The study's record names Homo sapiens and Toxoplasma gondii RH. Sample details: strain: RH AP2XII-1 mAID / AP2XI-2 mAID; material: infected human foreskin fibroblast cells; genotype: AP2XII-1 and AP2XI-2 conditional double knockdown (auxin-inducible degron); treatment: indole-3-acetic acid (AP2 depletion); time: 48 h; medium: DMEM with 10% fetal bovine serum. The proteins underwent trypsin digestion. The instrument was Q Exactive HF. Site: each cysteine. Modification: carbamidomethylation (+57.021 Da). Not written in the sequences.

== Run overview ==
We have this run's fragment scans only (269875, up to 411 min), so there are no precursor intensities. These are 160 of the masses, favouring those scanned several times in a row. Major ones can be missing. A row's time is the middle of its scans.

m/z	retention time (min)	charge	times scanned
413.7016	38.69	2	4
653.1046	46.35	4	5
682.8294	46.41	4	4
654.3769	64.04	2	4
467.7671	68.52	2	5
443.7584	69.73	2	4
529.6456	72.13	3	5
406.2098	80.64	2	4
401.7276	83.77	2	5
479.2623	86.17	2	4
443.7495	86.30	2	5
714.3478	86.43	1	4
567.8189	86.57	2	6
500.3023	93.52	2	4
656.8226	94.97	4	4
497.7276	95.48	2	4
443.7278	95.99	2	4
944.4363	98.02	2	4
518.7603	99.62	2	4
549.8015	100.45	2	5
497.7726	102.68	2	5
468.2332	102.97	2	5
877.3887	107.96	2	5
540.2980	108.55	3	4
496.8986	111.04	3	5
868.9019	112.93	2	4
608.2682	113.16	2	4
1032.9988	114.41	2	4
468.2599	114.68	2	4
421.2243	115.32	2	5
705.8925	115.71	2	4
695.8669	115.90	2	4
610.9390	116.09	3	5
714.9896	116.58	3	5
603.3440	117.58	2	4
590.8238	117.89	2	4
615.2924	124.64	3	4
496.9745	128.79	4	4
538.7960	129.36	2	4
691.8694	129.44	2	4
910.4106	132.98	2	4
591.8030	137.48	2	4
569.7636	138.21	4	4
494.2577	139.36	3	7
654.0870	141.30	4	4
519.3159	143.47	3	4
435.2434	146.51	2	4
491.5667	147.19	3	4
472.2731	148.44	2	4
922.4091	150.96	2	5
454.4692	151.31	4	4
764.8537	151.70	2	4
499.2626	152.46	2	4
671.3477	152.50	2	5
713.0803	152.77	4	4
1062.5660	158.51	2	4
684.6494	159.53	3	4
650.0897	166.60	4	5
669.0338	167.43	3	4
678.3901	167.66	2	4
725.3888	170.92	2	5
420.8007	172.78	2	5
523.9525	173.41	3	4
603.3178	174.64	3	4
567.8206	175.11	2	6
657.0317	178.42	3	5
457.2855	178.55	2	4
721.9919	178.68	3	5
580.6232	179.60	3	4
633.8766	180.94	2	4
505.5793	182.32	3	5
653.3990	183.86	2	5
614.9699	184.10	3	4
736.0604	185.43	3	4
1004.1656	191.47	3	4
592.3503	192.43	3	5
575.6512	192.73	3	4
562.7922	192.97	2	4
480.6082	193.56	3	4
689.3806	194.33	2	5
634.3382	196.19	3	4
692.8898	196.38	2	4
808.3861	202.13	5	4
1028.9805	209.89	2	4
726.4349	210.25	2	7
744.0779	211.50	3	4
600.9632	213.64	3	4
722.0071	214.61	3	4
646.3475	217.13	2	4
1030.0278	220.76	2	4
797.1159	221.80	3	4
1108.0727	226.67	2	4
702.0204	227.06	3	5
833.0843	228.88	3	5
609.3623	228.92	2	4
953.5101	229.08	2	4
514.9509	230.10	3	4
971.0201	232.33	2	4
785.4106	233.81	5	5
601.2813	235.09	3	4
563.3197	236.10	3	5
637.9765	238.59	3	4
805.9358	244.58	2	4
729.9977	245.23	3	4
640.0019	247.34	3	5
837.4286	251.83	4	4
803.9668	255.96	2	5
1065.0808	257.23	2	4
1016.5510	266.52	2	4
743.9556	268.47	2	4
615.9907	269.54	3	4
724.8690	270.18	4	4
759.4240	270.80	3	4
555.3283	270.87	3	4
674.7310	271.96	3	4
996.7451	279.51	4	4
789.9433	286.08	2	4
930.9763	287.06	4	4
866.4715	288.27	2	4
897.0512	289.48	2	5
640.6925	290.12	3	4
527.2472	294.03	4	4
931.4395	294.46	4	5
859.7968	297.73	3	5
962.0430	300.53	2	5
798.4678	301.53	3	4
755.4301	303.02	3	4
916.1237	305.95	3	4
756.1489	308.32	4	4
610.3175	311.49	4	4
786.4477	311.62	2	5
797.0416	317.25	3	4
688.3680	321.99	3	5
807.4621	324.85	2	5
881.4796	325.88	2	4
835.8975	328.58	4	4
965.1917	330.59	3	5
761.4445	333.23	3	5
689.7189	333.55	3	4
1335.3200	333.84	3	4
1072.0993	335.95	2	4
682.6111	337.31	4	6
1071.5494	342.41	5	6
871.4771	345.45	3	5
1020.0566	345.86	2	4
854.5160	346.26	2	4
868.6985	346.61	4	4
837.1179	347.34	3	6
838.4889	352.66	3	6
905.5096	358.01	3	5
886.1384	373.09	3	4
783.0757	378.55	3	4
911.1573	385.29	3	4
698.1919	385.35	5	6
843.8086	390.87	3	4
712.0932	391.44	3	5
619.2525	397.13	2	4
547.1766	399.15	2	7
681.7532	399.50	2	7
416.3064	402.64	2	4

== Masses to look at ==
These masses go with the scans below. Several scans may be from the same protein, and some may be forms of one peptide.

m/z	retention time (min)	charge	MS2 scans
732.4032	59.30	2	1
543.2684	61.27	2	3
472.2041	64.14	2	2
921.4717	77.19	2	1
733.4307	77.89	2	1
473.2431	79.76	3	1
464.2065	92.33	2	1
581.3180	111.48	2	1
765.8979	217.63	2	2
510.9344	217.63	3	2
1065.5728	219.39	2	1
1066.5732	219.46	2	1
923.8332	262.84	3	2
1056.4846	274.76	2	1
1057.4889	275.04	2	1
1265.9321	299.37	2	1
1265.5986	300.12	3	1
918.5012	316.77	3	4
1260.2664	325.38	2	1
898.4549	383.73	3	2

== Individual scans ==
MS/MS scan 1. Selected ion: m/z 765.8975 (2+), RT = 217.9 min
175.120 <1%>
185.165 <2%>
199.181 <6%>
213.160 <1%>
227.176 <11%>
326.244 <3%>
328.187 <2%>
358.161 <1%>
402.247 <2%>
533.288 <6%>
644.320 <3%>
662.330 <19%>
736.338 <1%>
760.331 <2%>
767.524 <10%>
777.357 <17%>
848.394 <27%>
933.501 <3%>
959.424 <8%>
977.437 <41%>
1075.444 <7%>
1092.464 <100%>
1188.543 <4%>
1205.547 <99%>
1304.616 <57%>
Rank 1: LLVLDEADEMLNR
Estimated confidence: near certain
Annotated peaks:
175.120,y1
185.165,int(LV-CO)
199.181,a2
213.160,int(LV)
227.176,b2
326.244,b3
328.187,int(VLD)
358.161,int(LDE)
402.247,y3
533.288,y4
644.320,y5-H2O
662.330,y5
760.331,y6-NH3
777.357,y6
848.394,y7
959.424,y8-H2O
977.437,y8
1075.444,y9-NH3
1092.464,y9
1205.547,y10
1304.616,y11

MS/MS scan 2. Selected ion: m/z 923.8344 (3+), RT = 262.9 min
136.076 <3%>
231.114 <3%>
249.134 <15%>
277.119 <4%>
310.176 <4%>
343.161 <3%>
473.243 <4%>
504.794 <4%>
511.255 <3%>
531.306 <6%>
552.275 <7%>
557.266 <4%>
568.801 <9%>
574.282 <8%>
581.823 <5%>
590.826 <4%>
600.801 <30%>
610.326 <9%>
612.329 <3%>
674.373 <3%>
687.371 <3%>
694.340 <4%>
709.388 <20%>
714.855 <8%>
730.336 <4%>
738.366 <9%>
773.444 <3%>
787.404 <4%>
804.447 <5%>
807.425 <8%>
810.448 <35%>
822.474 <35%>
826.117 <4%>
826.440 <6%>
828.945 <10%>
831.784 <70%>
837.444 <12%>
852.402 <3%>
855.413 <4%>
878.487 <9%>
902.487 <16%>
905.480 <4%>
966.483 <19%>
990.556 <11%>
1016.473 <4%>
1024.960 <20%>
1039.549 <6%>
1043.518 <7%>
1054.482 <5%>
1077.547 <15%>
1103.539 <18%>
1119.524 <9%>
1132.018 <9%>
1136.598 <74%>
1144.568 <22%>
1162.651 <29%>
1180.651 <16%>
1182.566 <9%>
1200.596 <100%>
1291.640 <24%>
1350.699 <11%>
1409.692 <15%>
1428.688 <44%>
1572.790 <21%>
Rank 1: YLPPSTQVVLVSATLPHEVLEM(+15.99)TTK
Estimated confidence: very likely
Annotated peaks:
136.076,Y immonium
511.255,int(PPSTQ)
552.275,y9++
568.801,y10-CH4SO++
600.801,y10++
674.373,y6-CH4SO
738.366,y6
773.444,y7-CH4SO
787.404,b7
831.784,y23+++
837.444,y7
902.487,b17++
966.483,y8
1039.549,y9-CH4SO
1103.539,y9
1136.598,y10-CH4SO
1180.651,b11-NH3
1182.566,y10-H2O
1200.596,y10
1572.790,y14

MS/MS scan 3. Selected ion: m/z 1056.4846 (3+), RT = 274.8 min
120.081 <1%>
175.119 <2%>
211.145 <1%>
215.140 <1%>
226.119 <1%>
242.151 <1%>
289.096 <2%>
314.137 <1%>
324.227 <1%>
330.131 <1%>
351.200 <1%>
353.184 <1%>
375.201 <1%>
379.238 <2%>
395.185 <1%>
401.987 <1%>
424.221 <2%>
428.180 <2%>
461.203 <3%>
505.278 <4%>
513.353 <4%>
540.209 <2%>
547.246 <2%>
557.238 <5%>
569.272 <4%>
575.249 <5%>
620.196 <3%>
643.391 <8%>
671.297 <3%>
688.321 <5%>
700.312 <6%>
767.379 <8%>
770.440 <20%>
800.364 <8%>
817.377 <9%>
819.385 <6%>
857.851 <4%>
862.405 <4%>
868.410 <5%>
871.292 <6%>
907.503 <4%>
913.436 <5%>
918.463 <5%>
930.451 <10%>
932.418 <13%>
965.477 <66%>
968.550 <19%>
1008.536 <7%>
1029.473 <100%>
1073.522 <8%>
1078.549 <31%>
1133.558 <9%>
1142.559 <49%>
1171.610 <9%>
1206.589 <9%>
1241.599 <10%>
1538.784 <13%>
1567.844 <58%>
Rank 1: LEPDTNFIFETSEDCQVLPTFDAM(+15.99)GFK
Estimated confidence: very likely
Annotated peaks:
120.081,F immonium
215.140,a2
314.137,int(PDT)
351.200,y3
375.201,int(NFI)
428.180,int(PDTN)
461.203,int(PTFD)
505.278,y5-CH4SO
569.272,y5
575.249,int(PDTNF)
817.377,b7
913.436,b8-NH3
930.451,b8
932.418,y8
965.477,y9-CH4SO
1029.473,y9
1078.549,y10-CH4SO
1142.559,y10
1206.589,b10
1241.599,y11

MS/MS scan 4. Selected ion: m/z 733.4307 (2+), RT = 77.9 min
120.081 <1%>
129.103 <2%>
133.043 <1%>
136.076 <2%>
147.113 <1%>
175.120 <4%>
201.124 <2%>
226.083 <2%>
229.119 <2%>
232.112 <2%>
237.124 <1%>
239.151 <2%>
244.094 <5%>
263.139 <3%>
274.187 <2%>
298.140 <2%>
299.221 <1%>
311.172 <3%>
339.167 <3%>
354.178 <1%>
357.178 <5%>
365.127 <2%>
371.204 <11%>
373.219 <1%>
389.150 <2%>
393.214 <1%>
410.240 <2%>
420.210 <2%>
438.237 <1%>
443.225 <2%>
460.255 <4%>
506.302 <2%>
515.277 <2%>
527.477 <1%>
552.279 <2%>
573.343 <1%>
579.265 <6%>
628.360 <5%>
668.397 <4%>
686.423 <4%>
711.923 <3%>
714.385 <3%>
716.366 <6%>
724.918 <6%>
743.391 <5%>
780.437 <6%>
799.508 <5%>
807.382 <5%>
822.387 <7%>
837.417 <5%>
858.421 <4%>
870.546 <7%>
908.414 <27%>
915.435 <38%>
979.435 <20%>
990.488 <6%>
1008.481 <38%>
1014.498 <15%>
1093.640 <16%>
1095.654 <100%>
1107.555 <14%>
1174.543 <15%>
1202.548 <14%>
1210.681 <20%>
Rank 1: VRDPQALILSPTR
Estimated confidence: near certain
Annotated peaks:
175.120,y1
201.124,int(LS)
239.151,b2-NH3
354.178,b3-NH3
371.204,b3
373.219,y3
410.240,int(PQAL)
443.225,y4-NH3
460.255,y4
573.343,y5
686.423,y6
724.918,precursor-NH3++
780.437,b7
799.508,y7
870.546,y8
1093.640,b10
1095.654,y10
1210.681,y11

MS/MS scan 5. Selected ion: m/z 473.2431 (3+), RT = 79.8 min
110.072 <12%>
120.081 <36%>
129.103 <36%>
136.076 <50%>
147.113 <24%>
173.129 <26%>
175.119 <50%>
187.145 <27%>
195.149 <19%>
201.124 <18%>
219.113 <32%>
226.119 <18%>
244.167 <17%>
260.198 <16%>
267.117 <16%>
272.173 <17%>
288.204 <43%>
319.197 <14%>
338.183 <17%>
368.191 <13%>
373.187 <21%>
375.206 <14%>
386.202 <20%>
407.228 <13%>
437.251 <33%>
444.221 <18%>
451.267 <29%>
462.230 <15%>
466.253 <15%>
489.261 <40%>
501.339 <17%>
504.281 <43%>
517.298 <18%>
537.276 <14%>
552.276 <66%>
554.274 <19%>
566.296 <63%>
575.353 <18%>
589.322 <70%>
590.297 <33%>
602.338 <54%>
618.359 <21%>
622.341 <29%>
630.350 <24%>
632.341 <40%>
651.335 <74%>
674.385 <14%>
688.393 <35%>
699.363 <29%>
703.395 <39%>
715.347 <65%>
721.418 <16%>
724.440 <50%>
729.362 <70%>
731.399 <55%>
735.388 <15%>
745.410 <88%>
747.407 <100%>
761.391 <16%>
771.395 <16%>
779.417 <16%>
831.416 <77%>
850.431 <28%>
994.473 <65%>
Rank 1: GFKEQVYDIYR
Estimated confidence: toss-up
Annotated peaks:
120.081,F immonium
136.076,Y immonium
175.119,y1
338.183,y2
444.221,b4-H2O
451.267,y3
462.230,b4
566.296,y4
590.297,b5
729.362,y5

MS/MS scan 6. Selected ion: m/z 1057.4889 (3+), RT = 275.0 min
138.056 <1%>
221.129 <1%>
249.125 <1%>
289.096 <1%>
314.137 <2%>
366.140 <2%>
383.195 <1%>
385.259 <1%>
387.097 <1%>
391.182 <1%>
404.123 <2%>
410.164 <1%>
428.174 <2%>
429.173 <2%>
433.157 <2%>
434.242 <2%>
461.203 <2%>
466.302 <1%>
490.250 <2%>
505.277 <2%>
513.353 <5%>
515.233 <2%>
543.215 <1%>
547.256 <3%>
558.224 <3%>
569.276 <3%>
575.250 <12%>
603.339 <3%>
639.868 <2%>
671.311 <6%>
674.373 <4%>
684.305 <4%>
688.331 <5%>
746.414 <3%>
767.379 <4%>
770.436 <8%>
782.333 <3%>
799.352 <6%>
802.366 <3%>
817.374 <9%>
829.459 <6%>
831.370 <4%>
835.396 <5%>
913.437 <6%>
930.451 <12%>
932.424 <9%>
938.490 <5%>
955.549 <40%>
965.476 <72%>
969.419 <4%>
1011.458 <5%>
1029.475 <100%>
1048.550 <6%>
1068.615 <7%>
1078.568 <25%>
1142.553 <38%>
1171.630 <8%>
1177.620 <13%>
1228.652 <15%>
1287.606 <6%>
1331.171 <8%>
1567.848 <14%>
Rank 1: LEPDTNFIFETSEDCQVLPTFDAM(+15.99)GFK picked at isotope +3
Estimated confidence: very likely
Annotated peaks:
314.137,int(PDT)
404.123,int(DCQ)
433.157,int(TSED)
434.242,y4-CH4SO
461.203,int(PTFD)
505.277,y5-CH4SO
515.233,y9++
569.276,y5
575.250,int(PDTNF)
684.305,y6
688.331,int(PDTNFI)
799.352,b7-H2O
817.374,b7
831.370,y7
913.437,b8-NH3
930.451,b8
932.424,y8
965.476,y9-CH4SO
1011.458,y9-H2O
1029.475,y9
1142.553,y10
1177.620,y11-CH4SO

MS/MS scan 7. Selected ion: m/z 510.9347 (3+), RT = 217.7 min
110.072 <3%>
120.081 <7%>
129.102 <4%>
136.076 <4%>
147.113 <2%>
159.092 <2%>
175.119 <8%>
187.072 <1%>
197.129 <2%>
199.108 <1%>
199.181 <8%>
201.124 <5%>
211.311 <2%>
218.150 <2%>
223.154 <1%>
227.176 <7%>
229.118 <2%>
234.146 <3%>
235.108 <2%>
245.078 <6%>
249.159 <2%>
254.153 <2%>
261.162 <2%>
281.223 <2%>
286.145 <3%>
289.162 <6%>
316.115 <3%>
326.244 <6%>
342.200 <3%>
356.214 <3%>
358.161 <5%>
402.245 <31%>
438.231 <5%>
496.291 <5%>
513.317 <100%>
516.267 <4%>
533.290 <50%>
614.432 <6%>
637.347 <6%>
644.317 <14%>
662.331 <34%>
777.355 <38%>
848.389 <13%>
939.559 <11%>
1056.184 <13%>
The same neutral mass as scan 1, in a different charge state and at about the same time. Recurring here: scan 1's b2, b3, y1, y3, y4, y5, y6 and y7.
Rank 1: LLVLDEADEMLNR
Estimated confidence: near certain
Annotated peaks:
175.119,y1
187.072,int(AD)
199.181,a2
201.124,int(LD-CO)
227.176,b2
229.118,int(LD)
245.078,int(DE)
289.162,y2
316.115,int(DEA)
326.244,b3
358.161,int(LDE)
402.245,y3
516.267,y4-NH3
533.290,y4
644.317,y5-H2O
662.331,y5
777.355,y6
848.389,y7

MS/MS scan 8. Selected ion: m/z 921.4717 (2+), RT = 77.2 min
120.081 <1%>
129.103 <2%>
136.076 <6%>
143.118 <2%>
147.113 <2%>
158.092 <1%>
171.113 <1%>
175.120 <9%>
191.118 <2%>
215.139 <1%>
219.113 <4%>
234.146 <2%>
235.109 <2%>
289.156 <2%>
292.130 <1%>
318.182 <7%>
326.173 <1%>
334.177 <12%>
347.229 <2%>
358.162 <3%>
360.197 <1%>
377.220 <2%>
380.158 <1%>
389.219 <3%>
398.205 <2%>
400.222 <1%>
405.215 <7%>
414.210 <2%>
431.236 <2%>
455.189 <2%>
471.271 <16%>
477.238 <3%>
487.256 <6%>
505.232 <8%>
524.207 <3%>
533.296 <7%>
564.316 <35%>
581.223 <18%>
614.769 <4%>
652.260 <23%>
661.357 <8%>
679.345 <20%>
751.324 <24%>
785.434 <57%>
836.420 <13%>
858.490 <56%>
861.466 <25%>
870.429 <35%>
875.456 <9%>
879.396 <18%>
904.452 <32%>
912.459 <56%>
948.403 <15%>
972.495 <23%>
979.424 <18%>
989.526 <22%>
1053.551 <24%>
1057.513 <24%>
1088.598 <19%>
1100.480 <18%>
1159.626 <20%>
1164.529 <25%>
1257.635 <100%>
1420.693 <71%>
Rank 1: GIYAYGFERPSAVQQR
Estimated confidence: very likely
Annotated peaks:
120.081,F immonium
136.076,Y immonium
143.118,a2
158.092,y1-NH3
171.113,b2
175.120,y1
235.109,int(YA)
292.130,int(AYG)
334.177,b3
377.220,a4
405.215,b4
414.210,y3-NH3
431.236,y3
471.271,y8++
785.434,y7
836.420,y14++
912.459,precursor-H2O++
1053.551,y9-NH3
1057.513,b9
1257.635,y11-NH3
1420.693,y12-NH3

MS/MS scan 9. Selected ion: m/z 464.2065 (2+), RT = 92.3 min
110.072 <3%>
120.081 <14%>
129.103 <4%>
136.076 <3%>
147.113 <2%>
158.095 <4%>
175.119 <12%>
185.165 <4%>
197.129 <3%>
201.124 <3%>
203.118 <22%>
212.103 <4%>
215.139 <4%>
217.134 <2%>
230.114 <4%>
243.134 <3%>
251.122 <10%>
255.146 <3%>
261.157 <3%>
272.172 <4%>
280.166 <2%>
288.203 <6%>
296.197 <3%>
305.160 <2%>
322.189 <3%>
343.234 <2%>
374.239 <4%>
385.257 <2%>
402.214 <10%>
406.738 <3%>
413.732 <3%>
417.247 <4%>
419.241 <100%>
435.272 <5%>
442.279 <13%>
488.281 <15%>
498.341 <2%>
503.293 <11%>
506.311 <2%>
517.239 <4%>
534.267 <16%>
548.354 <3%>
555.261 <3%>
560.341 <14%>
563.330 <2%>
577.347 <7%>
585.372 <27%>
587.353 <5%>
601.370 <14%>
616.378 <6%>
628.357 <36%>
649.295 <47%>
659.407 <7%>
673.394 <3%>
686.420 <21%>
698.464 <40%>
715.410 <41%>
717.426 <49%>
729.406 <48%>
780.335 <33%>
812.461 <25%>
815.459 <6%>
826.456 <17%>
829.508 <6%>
Rank 1: FMDDPFR
Estimated confidence: near certain
Annotated peaks:
120.081,F immonium
158.095,y1-NH3
175.119,y1
251.122,a2
305.160,y2-NH3
322.189,y2
402.214,y3-NH3
419.241,y3
517.239,y4-NH3
534.267,y4
649.295,y5
780.335,y6

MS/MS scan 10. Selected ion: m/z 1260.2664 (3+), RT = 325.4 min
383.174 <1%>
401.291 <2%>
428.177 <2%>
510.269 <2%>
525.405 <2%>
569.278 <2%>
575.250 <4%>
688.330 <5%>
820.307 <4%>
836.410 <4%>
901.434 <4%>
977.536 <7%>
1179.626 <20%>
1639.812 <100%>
Rank 1: LEPDTNFIFETSEDCQVLPTFDAMGFKEDLLR picked at isotope +1
Estimated confidence: toss-up
Annotated peaks:
401.291,y3
428.177,int(PDTN)
575.250,int(PDTNF)
688.330,int(PDTNFI)
977.536,y8
1179.626,y10
1639.812,y14

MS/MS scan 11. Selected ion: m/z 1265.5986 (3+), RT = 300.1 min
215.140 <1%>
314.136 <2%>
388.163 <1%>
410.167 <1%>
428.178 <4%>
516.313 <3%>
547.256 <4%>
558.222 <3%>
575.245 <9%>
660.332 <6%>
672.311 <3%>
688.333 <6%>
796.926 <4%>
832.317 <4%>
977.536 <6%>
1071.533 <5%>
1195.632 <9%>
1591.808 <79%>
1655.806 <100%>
Rank 1: LEPDTNFIFETSEDCQVLPTFDAM(+15.99)GFKEDLLR picked at isotope +1
Estimated confidence: toss-up
Annotated peaks:
215.140,a2
314.136,int(PDT)
388.163,int(CQV)
428.178,int(PDTN)
516.313,y4
575.245,int(PDTNF)
688.333,int(PDTNFI)
977.536,y8
1195.632,y10
1591.808,y14-CH4SO
1655.806,y14

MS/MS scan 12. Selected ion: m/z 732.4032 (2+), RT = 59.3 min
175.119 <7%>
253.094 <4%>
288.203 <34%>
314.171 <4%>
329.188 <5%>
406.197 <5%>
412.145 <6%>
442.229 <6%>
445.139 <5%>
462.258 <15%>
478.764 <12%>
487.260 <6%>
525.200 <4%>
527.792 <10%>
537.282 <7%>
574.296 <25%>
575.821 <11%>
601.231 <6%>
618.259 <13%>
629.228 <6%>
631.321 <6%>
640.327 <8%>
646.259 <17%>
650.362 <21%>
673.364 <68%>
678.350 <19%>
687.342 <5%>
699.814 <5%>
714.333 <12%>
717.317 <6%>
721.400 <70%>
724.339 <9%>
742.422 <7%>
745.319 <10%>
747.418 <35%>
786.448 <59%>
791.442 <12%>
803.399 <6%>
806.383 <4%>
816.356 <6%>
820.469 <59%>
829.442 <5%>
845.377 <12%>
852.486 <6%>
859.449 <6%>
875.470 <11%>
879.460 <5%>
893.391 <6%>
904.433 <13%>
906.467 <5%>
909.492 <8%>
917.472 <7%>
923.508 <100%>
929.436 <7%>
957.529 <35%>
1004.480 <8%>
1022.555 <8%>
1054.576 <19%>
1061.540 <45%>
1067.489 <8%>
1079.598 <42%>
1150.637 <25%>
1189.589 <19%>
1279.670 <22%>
Rank 1: ALEAGVHIVSGTPGR
Estimated confidence: near certain
Annotated peaks:
175.119,y1
314.171,b3
442.229,b5
462.258,y9++
487.260,y5
574.296,y6
575.821,y12++
673.364,y7
786.448,y8
791.442,b8
923.508,y9
1079.598,y11
1150.637,y12
1279.670,y13

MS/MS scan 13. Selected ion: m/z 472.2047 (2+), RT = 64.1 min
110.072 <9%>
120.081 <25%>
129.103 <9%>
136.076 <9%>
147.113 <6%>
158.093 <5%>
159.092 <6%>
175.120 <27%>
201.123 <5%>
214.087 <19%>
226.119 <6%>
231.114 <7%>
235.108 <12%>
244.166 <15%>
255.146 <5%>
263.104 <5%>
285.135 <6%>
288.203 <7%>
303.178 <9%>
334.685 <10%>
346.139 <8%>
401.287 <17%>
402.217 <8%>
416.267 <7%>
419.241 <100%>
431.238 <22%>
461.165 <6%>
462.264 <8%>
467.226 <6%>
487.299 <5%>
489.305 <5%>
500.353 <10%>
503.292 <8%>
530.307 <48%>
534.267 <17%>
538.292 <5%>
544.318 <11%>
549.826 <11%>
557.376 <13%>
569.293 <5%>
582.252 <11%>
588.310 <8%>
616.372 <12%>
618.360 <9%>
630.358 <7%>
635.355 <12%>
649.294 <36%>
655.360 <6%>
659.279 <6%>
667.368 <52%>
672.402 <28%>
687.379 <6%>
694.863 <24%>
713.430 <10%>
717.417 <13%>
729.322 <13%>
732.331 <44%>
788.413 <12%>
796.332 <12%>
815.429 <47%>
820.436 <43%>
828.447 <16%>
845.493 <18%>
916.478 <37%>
Compared with scan 9, this peptide measures about 16.00 Da heavier. The peaks in common include that scan's y1, y3, y4 and y5. Moved by the same mass: that scan's y6 to 796.332.
Rank 1: FM(+15.99)DDPFR
Estimated confidence: near certain
Annotated peaks:
120.081,F immonium
158.093,y1-NH3
175.120,y1
231.114,b2-CH4SO
346.139,b3-CH4SO
402.217,y3-NH3
419.241,y3
461.165,b4-CH4SO
534.267,y4
649.294,y5
732.331,y6-CH4SO
796.332,y6

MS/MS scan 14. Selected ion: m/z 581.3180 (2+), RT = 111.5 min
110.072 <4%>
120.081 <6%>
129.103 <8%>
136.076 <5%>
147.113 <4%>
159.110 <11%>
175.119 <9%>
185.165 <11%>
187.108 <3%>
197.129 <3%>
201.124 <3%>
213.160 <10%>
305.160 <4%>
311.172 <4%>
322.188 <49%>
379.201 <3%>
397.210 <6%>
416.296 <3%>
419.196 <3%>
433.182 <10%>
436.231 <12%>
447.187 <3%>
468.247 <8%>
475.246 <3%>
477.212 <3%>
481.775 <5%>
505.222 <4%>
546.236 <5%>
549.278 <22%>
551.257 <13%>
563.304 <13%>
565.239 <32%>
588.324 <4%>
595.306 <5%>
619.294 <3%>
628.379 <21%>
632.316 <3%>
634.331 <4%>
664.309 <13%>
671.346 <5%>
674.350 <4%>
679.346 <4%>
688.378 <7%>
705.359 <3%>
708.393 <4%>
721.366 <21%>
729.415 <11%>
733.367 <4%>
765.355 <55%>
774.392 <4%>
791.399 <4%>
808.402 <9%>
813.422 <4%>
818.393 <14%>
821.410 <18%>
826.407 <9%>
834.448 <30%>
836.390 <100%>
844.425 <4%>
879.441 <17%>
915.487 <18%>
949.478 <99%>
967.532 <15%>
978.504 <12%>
Rank 1: VLIATDVW(+31.99)GR
Estimated confidence: very likely
Annotated peaks:
175.119,y1
185.165,a2
213.160,b2
433.182,y3-NH3
475.246,y8++
549.278,y4
664.309,y5
765.355,y6
818.393,y7-H2O
836.390,y7
949.478,y8

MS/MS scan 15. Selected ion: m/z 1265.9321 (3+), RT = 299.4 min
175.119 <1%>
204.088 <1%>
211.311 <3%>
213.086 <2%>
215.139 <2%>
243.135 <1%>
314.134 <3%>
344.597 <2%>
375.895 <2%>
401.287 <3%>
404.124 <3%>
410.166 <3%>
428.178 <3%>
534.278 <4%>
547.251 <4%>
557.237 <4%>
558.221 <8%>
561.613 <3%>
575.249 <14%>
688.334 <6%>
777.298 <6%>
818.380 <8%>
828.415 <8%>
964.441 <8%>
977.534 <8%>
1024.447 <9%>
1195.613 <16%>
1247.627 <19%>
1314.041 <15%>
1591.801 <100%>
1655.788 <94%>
Rank 1: LEPDTNFIFETSEDCQVLPTFDAM(+15.99)GFKEDLLR picked at isotope +2
Estimated confidence: toss-up
Annotated peaks:
175.119,y1
215.139,a2
243.135,b2
314.134,int(PDT)
401.287,y3
404.124,int(DCQ)
428.178,int(PDTN)
575.249,int(PDTNF)
688.334,int(PDTNFI)
828.415,y14++
977.534,y8
1195.613,y10
1655.788,y14

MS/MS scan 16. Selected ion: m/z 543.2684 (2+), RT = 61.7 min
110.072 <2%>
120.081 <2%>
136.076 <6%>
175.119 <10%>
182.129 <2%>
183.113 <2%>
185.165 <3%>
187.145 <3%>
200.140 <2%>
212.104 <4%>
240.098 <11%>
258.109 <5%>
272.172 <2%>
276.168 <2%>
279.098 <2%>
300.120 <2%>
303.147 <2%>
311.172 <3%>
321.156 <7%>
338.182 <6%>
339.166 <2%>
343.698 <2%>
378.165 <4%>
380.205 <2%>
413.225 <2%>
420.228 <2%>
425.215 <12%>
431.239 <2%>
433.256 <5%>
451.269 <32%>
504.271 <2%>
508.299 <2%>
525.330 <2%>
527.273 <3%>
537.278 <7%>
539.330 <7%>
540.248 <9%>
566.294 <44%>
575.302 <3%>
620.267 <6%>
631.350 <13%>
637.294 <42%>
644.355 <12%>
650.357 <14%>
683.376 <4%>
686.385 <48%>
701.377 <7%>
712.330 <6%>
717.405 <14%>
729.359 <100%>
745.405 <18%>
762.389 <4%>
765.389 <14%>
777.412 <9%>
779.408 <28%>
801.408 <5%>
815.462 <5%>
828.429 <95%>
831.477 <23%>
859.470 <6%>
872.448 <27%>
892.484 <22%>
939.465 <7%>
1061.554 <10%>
Rank 1: EQVYDIYR
Estimated confidence: near certain
Annotated peaks:
136.076,Y immonium
175.119,y1
240.098,b2-H2O
258.109,b2
279.098,int(YD)
321.156,y2-NH3
338.182,y2
339.166,b3-H2O
378.165,int(VYD)
433.256,y3-H2O
451.269,y3
566.294,y4
712.330,y5-NH3
729.359,y5
828.429,y6
939.465,y7-NH3

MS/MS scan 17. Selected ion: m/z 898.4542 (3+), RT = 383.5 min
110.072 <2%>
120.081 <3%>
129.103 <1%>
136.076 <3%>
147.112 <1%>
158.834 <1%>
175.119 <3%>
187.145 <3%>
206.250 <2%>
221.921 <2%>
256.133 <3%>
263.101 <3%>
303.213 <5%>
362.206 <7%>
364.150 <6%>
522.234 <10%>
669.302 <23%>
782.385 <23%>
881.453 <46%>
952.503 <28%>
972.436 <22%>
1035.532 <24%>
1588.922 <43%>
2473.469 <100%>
Rank 1: FDTLTDLYDTLTITQAVIFCNTK
Estimated confidence: very likely
Annotated peaks:
120.081,F immonium
129.103,y1-H2O
136.076,Y immonium
147.112,y1
263.101,b2
362.206,y3
364.150,b3
522.234,y4
669.302,y5
782.385,y6
881.453,y7

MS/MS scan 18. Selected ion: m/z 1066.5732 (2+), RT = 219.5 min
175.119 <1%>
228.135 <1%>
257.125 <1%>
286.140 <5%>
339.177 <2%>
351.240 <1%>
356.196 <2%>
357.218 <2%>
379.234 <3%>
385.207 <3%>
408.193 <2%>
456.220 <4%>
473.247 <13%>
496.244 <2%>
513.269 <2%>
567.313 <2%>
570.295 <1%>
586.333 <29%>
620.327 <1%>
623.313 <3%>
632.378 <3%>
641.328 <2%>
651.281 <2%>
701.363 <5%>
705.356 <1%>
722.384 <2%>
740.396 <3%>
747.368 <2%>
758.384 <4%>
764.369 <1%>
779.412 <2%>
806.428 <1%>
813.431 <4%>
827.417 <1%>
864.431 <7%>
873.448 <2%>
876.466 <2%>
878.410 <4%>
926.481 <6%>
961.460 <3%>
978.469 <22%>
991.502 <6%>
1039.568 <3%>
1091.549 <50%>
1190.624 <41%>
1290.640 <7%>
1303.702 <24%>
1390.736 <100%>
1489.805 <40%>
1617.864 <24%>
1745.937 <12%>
Rank 1: GLDVQQVSLVINYDLPNSR picked at isotope +2
Estimated confidence: near certain
Annotated peaks:
175.119,y1
228.135,int(VQ)
257.125,int(QQ)
286.140,b3
356.196,int(VQQ)
385.207,b4
456.220,y4-NH3
473.247,y4
496.244,b5-NH3
513.269,b5
586.333,y5
623.313,b6-H2O
641.328,b6
701.363,y6
722.384,b7-H2O
740.396,b7
827.417,b8
864.431,y7
978.469,y8
1039.568,b10
1091.549,y9
1190.624,y10
1303.702,y11
1390.736,y12
1489.805,y13
1617.864,y14
1745.937,y15

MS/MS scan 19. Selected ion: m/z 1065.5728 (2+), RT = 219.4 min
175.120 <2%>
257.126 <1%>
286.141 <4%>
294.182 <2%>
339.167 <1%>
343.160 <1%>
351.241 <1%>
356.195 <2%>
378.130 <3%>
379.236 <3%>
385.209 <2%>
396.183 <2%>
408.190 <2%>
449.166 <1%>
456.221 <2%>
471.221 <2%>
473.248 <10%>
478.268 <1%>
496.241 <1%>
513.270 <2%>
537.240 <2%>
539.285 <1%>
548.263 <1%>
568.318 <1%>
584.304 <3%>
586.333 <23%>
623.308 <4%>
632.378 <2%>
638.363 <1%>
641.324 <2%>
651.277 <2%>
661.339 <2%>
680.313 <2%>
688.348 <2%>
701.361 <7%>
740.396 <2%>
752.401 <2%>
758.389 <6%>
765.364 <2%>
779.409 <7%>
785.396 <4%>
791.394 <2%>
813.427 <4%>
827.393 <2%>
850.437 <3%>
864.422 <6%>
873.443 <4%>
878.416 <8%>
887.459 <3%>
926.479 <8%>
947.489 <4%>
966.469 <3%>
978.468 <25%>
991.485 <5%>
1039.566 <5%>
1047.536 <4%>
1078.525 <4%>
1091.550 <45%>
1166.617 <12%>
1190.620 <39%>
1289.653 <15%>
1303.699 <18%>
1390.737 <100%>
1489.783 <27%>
Rank 1: GLDVQQVSLVINYDLPNSR
Estimated confidence: very likely
Annotated peaks:
175.120,y1
257.126,int(QQ)
286.141,b3
343.160,int(DVQ)
356.195,int(VQQ)
385.209,b4
456.221,y4-NH3
471.221,int(DVQQ)
473.248,y4
496.241,b5-NH3
513.270,b5
568.318,y5-H2O
586.333,y5
641.324,b6
701.361,y6
740.396,b7
864.422,y7
978.468,y8
1091.550,y9
1190.620,y10
1303.699,y11
1390.737,y12

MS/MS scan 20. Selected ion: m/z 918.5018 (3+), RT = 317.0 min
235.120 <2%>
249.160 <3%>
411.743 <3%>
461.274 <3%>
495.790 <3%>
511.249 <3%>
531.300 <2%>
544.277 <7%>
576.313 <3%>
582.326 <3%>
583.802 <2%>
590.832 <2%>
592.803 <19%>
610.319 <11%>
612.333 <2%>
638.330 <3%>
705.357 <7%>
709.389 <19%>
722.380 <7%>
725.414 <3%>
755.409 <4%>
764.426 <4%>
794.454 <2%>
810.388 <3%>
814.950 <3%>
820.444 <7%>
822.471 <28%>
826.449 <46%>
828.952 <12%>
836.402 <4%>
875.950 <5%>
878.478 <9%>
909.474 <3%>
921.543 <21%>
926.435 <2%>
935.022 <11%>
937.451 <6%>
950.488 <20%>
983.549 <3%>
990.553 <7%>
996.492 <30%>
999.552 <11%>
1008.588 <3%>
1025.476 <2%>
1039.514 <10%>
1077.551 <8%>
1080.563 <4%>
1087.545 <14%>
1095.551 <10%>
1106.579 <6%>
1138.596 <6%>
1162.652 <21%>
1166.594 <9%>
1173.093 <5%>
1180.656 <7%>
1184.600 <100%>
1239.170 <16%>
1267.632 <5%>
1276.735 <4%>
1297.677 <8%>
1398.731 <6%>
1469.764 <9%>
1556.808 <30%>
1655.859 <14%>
Relative to scan 2, this peptide measures about 16.00 Da lighter. Shifted by that mass, divided by the ion's charge: that scan's y6 to 722.380, y8 to 950.488, y9 to 1087.545, y9++ to 544.277, y10 to 1184.600.
Rank 1: YLPPSTQVVLVSATLPHEVLEMTTK
Estimated confidence: very likely
Annotated peaks:
235.120,int(PH)
249.160,a2
511.249,int(PPSTQ)
544.277,y9++
576.313,int(PHEVL)
583.802,y10-H2O++
592.803,y10++
610.319,int(PPSTQV)
612.333,int(PSTQVV)
705.357,int(PHEVLE)
722.380,y6
826.449,y23+++
950.488,y8
1087.545,y9
1166.594,y10-H2O
1180.656,b11-NH3
1184.600,y10
1239.170,y23++
1297.677,y11
1398.731,y12
1469.764,y13
1556.808,y14
1655.859,y15

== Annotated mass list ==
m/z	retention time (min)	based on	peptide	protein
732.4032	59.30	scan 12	ALEAGVHIVSGTPGR	RNA helicase (B9PLI2)
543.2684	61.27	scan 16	EQVYDIYR	RNA helicase (B9PLI2)
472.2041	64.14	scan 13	FM(+15.99)DDPFR	RNA helicase (B9PLI2)
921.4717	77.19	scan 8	GIYAYGFERPSAVQQR	RNA helicase (B9PLI2)
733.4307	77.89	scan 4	VRDPQALILSPTR	RNA helicase (B9PLI2)
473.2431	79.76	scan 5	GFKEQVYDIYR (uncertain)	RNA helicase (B9PLI2), if the peptide is right
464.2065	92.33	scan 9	FMDDPFR	RNA helicase (B9PLI2)
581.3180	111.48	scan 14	VLIATDVW(+31.99)GR	RNA helicase (B9PLI2)
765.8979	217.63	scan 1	LLVLDEADEMLNR	RNA helicase (B9PLI2)
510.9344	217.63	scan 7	LLVLDEADEMLNR	RNA helicase (B9PLI2)
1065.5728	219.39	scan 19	GLDVQQVSLVINYDLPNSR	RNA helicase (B9PLI2)
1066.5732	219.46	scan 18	GLDVQQVSLVINYDLPNSR picked at isotope +2	RNA helicase (B9PLI2)
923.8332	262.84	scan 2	YLPPSTQVVLVSATLPHEVLEM(+15.99)TTK	RNA helicase (B9PLI2)
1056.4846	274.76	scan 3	LEPDTNFIFETSEDCQVLPTFDAM(+15.99)GFK	RNA helicase (B9PLI2)
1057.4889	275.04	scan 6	LEPDTNFIFETSEDCQVLPTFDAM(+15.99)GFK picked at isotope +3	RNA helicase (B9PLI2)
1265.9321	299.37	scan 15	LEPDTNFIFETSEDCQVLPTFDAM(+15.99)GFKEDLLR picked at isotope +2 (uncertain)	RNA helicase (B9PLI2), if the peptide is right
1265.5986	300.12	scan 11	LEPDTNFIFETSEDCQVLPTFDAM(+15.99)GFKEDLLR picked at isotope +1 (uncertain)	RNA helicase (B9PLI2), if the peptide is right
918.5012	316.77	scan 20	YLPPSTQVVLVSATLPHEVLEMTTK	RNA helicase (B9PLI2)
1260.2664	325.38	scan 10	LEPDTNFIFETSEDCQVLPTFDAMGFKEDLLR picked at isotope +1 (uncertain)	RNA helicase (B9PLI2), if the peptide is right
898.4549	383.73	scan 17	FDTLTDLYDTLTITQAVIFCNTK	RNA helicase (B9PLI2)

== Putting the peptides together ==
- Scans 1, 2, 3, 4, 6, 7, 8, 9, 12, 13, 14, 16, 17, 18, 19 and 20: 11 peptides of RNA helicase (BN1205_077710, B9PLI2, Toxoplasma gondii). These scans cover residues 4-30, 36-51, 88-100, 136-150, 167-179, 183-222, 249-271 and 314-342 of its 395 residues. Scans 5, 10, 11 and 15 may belong here too.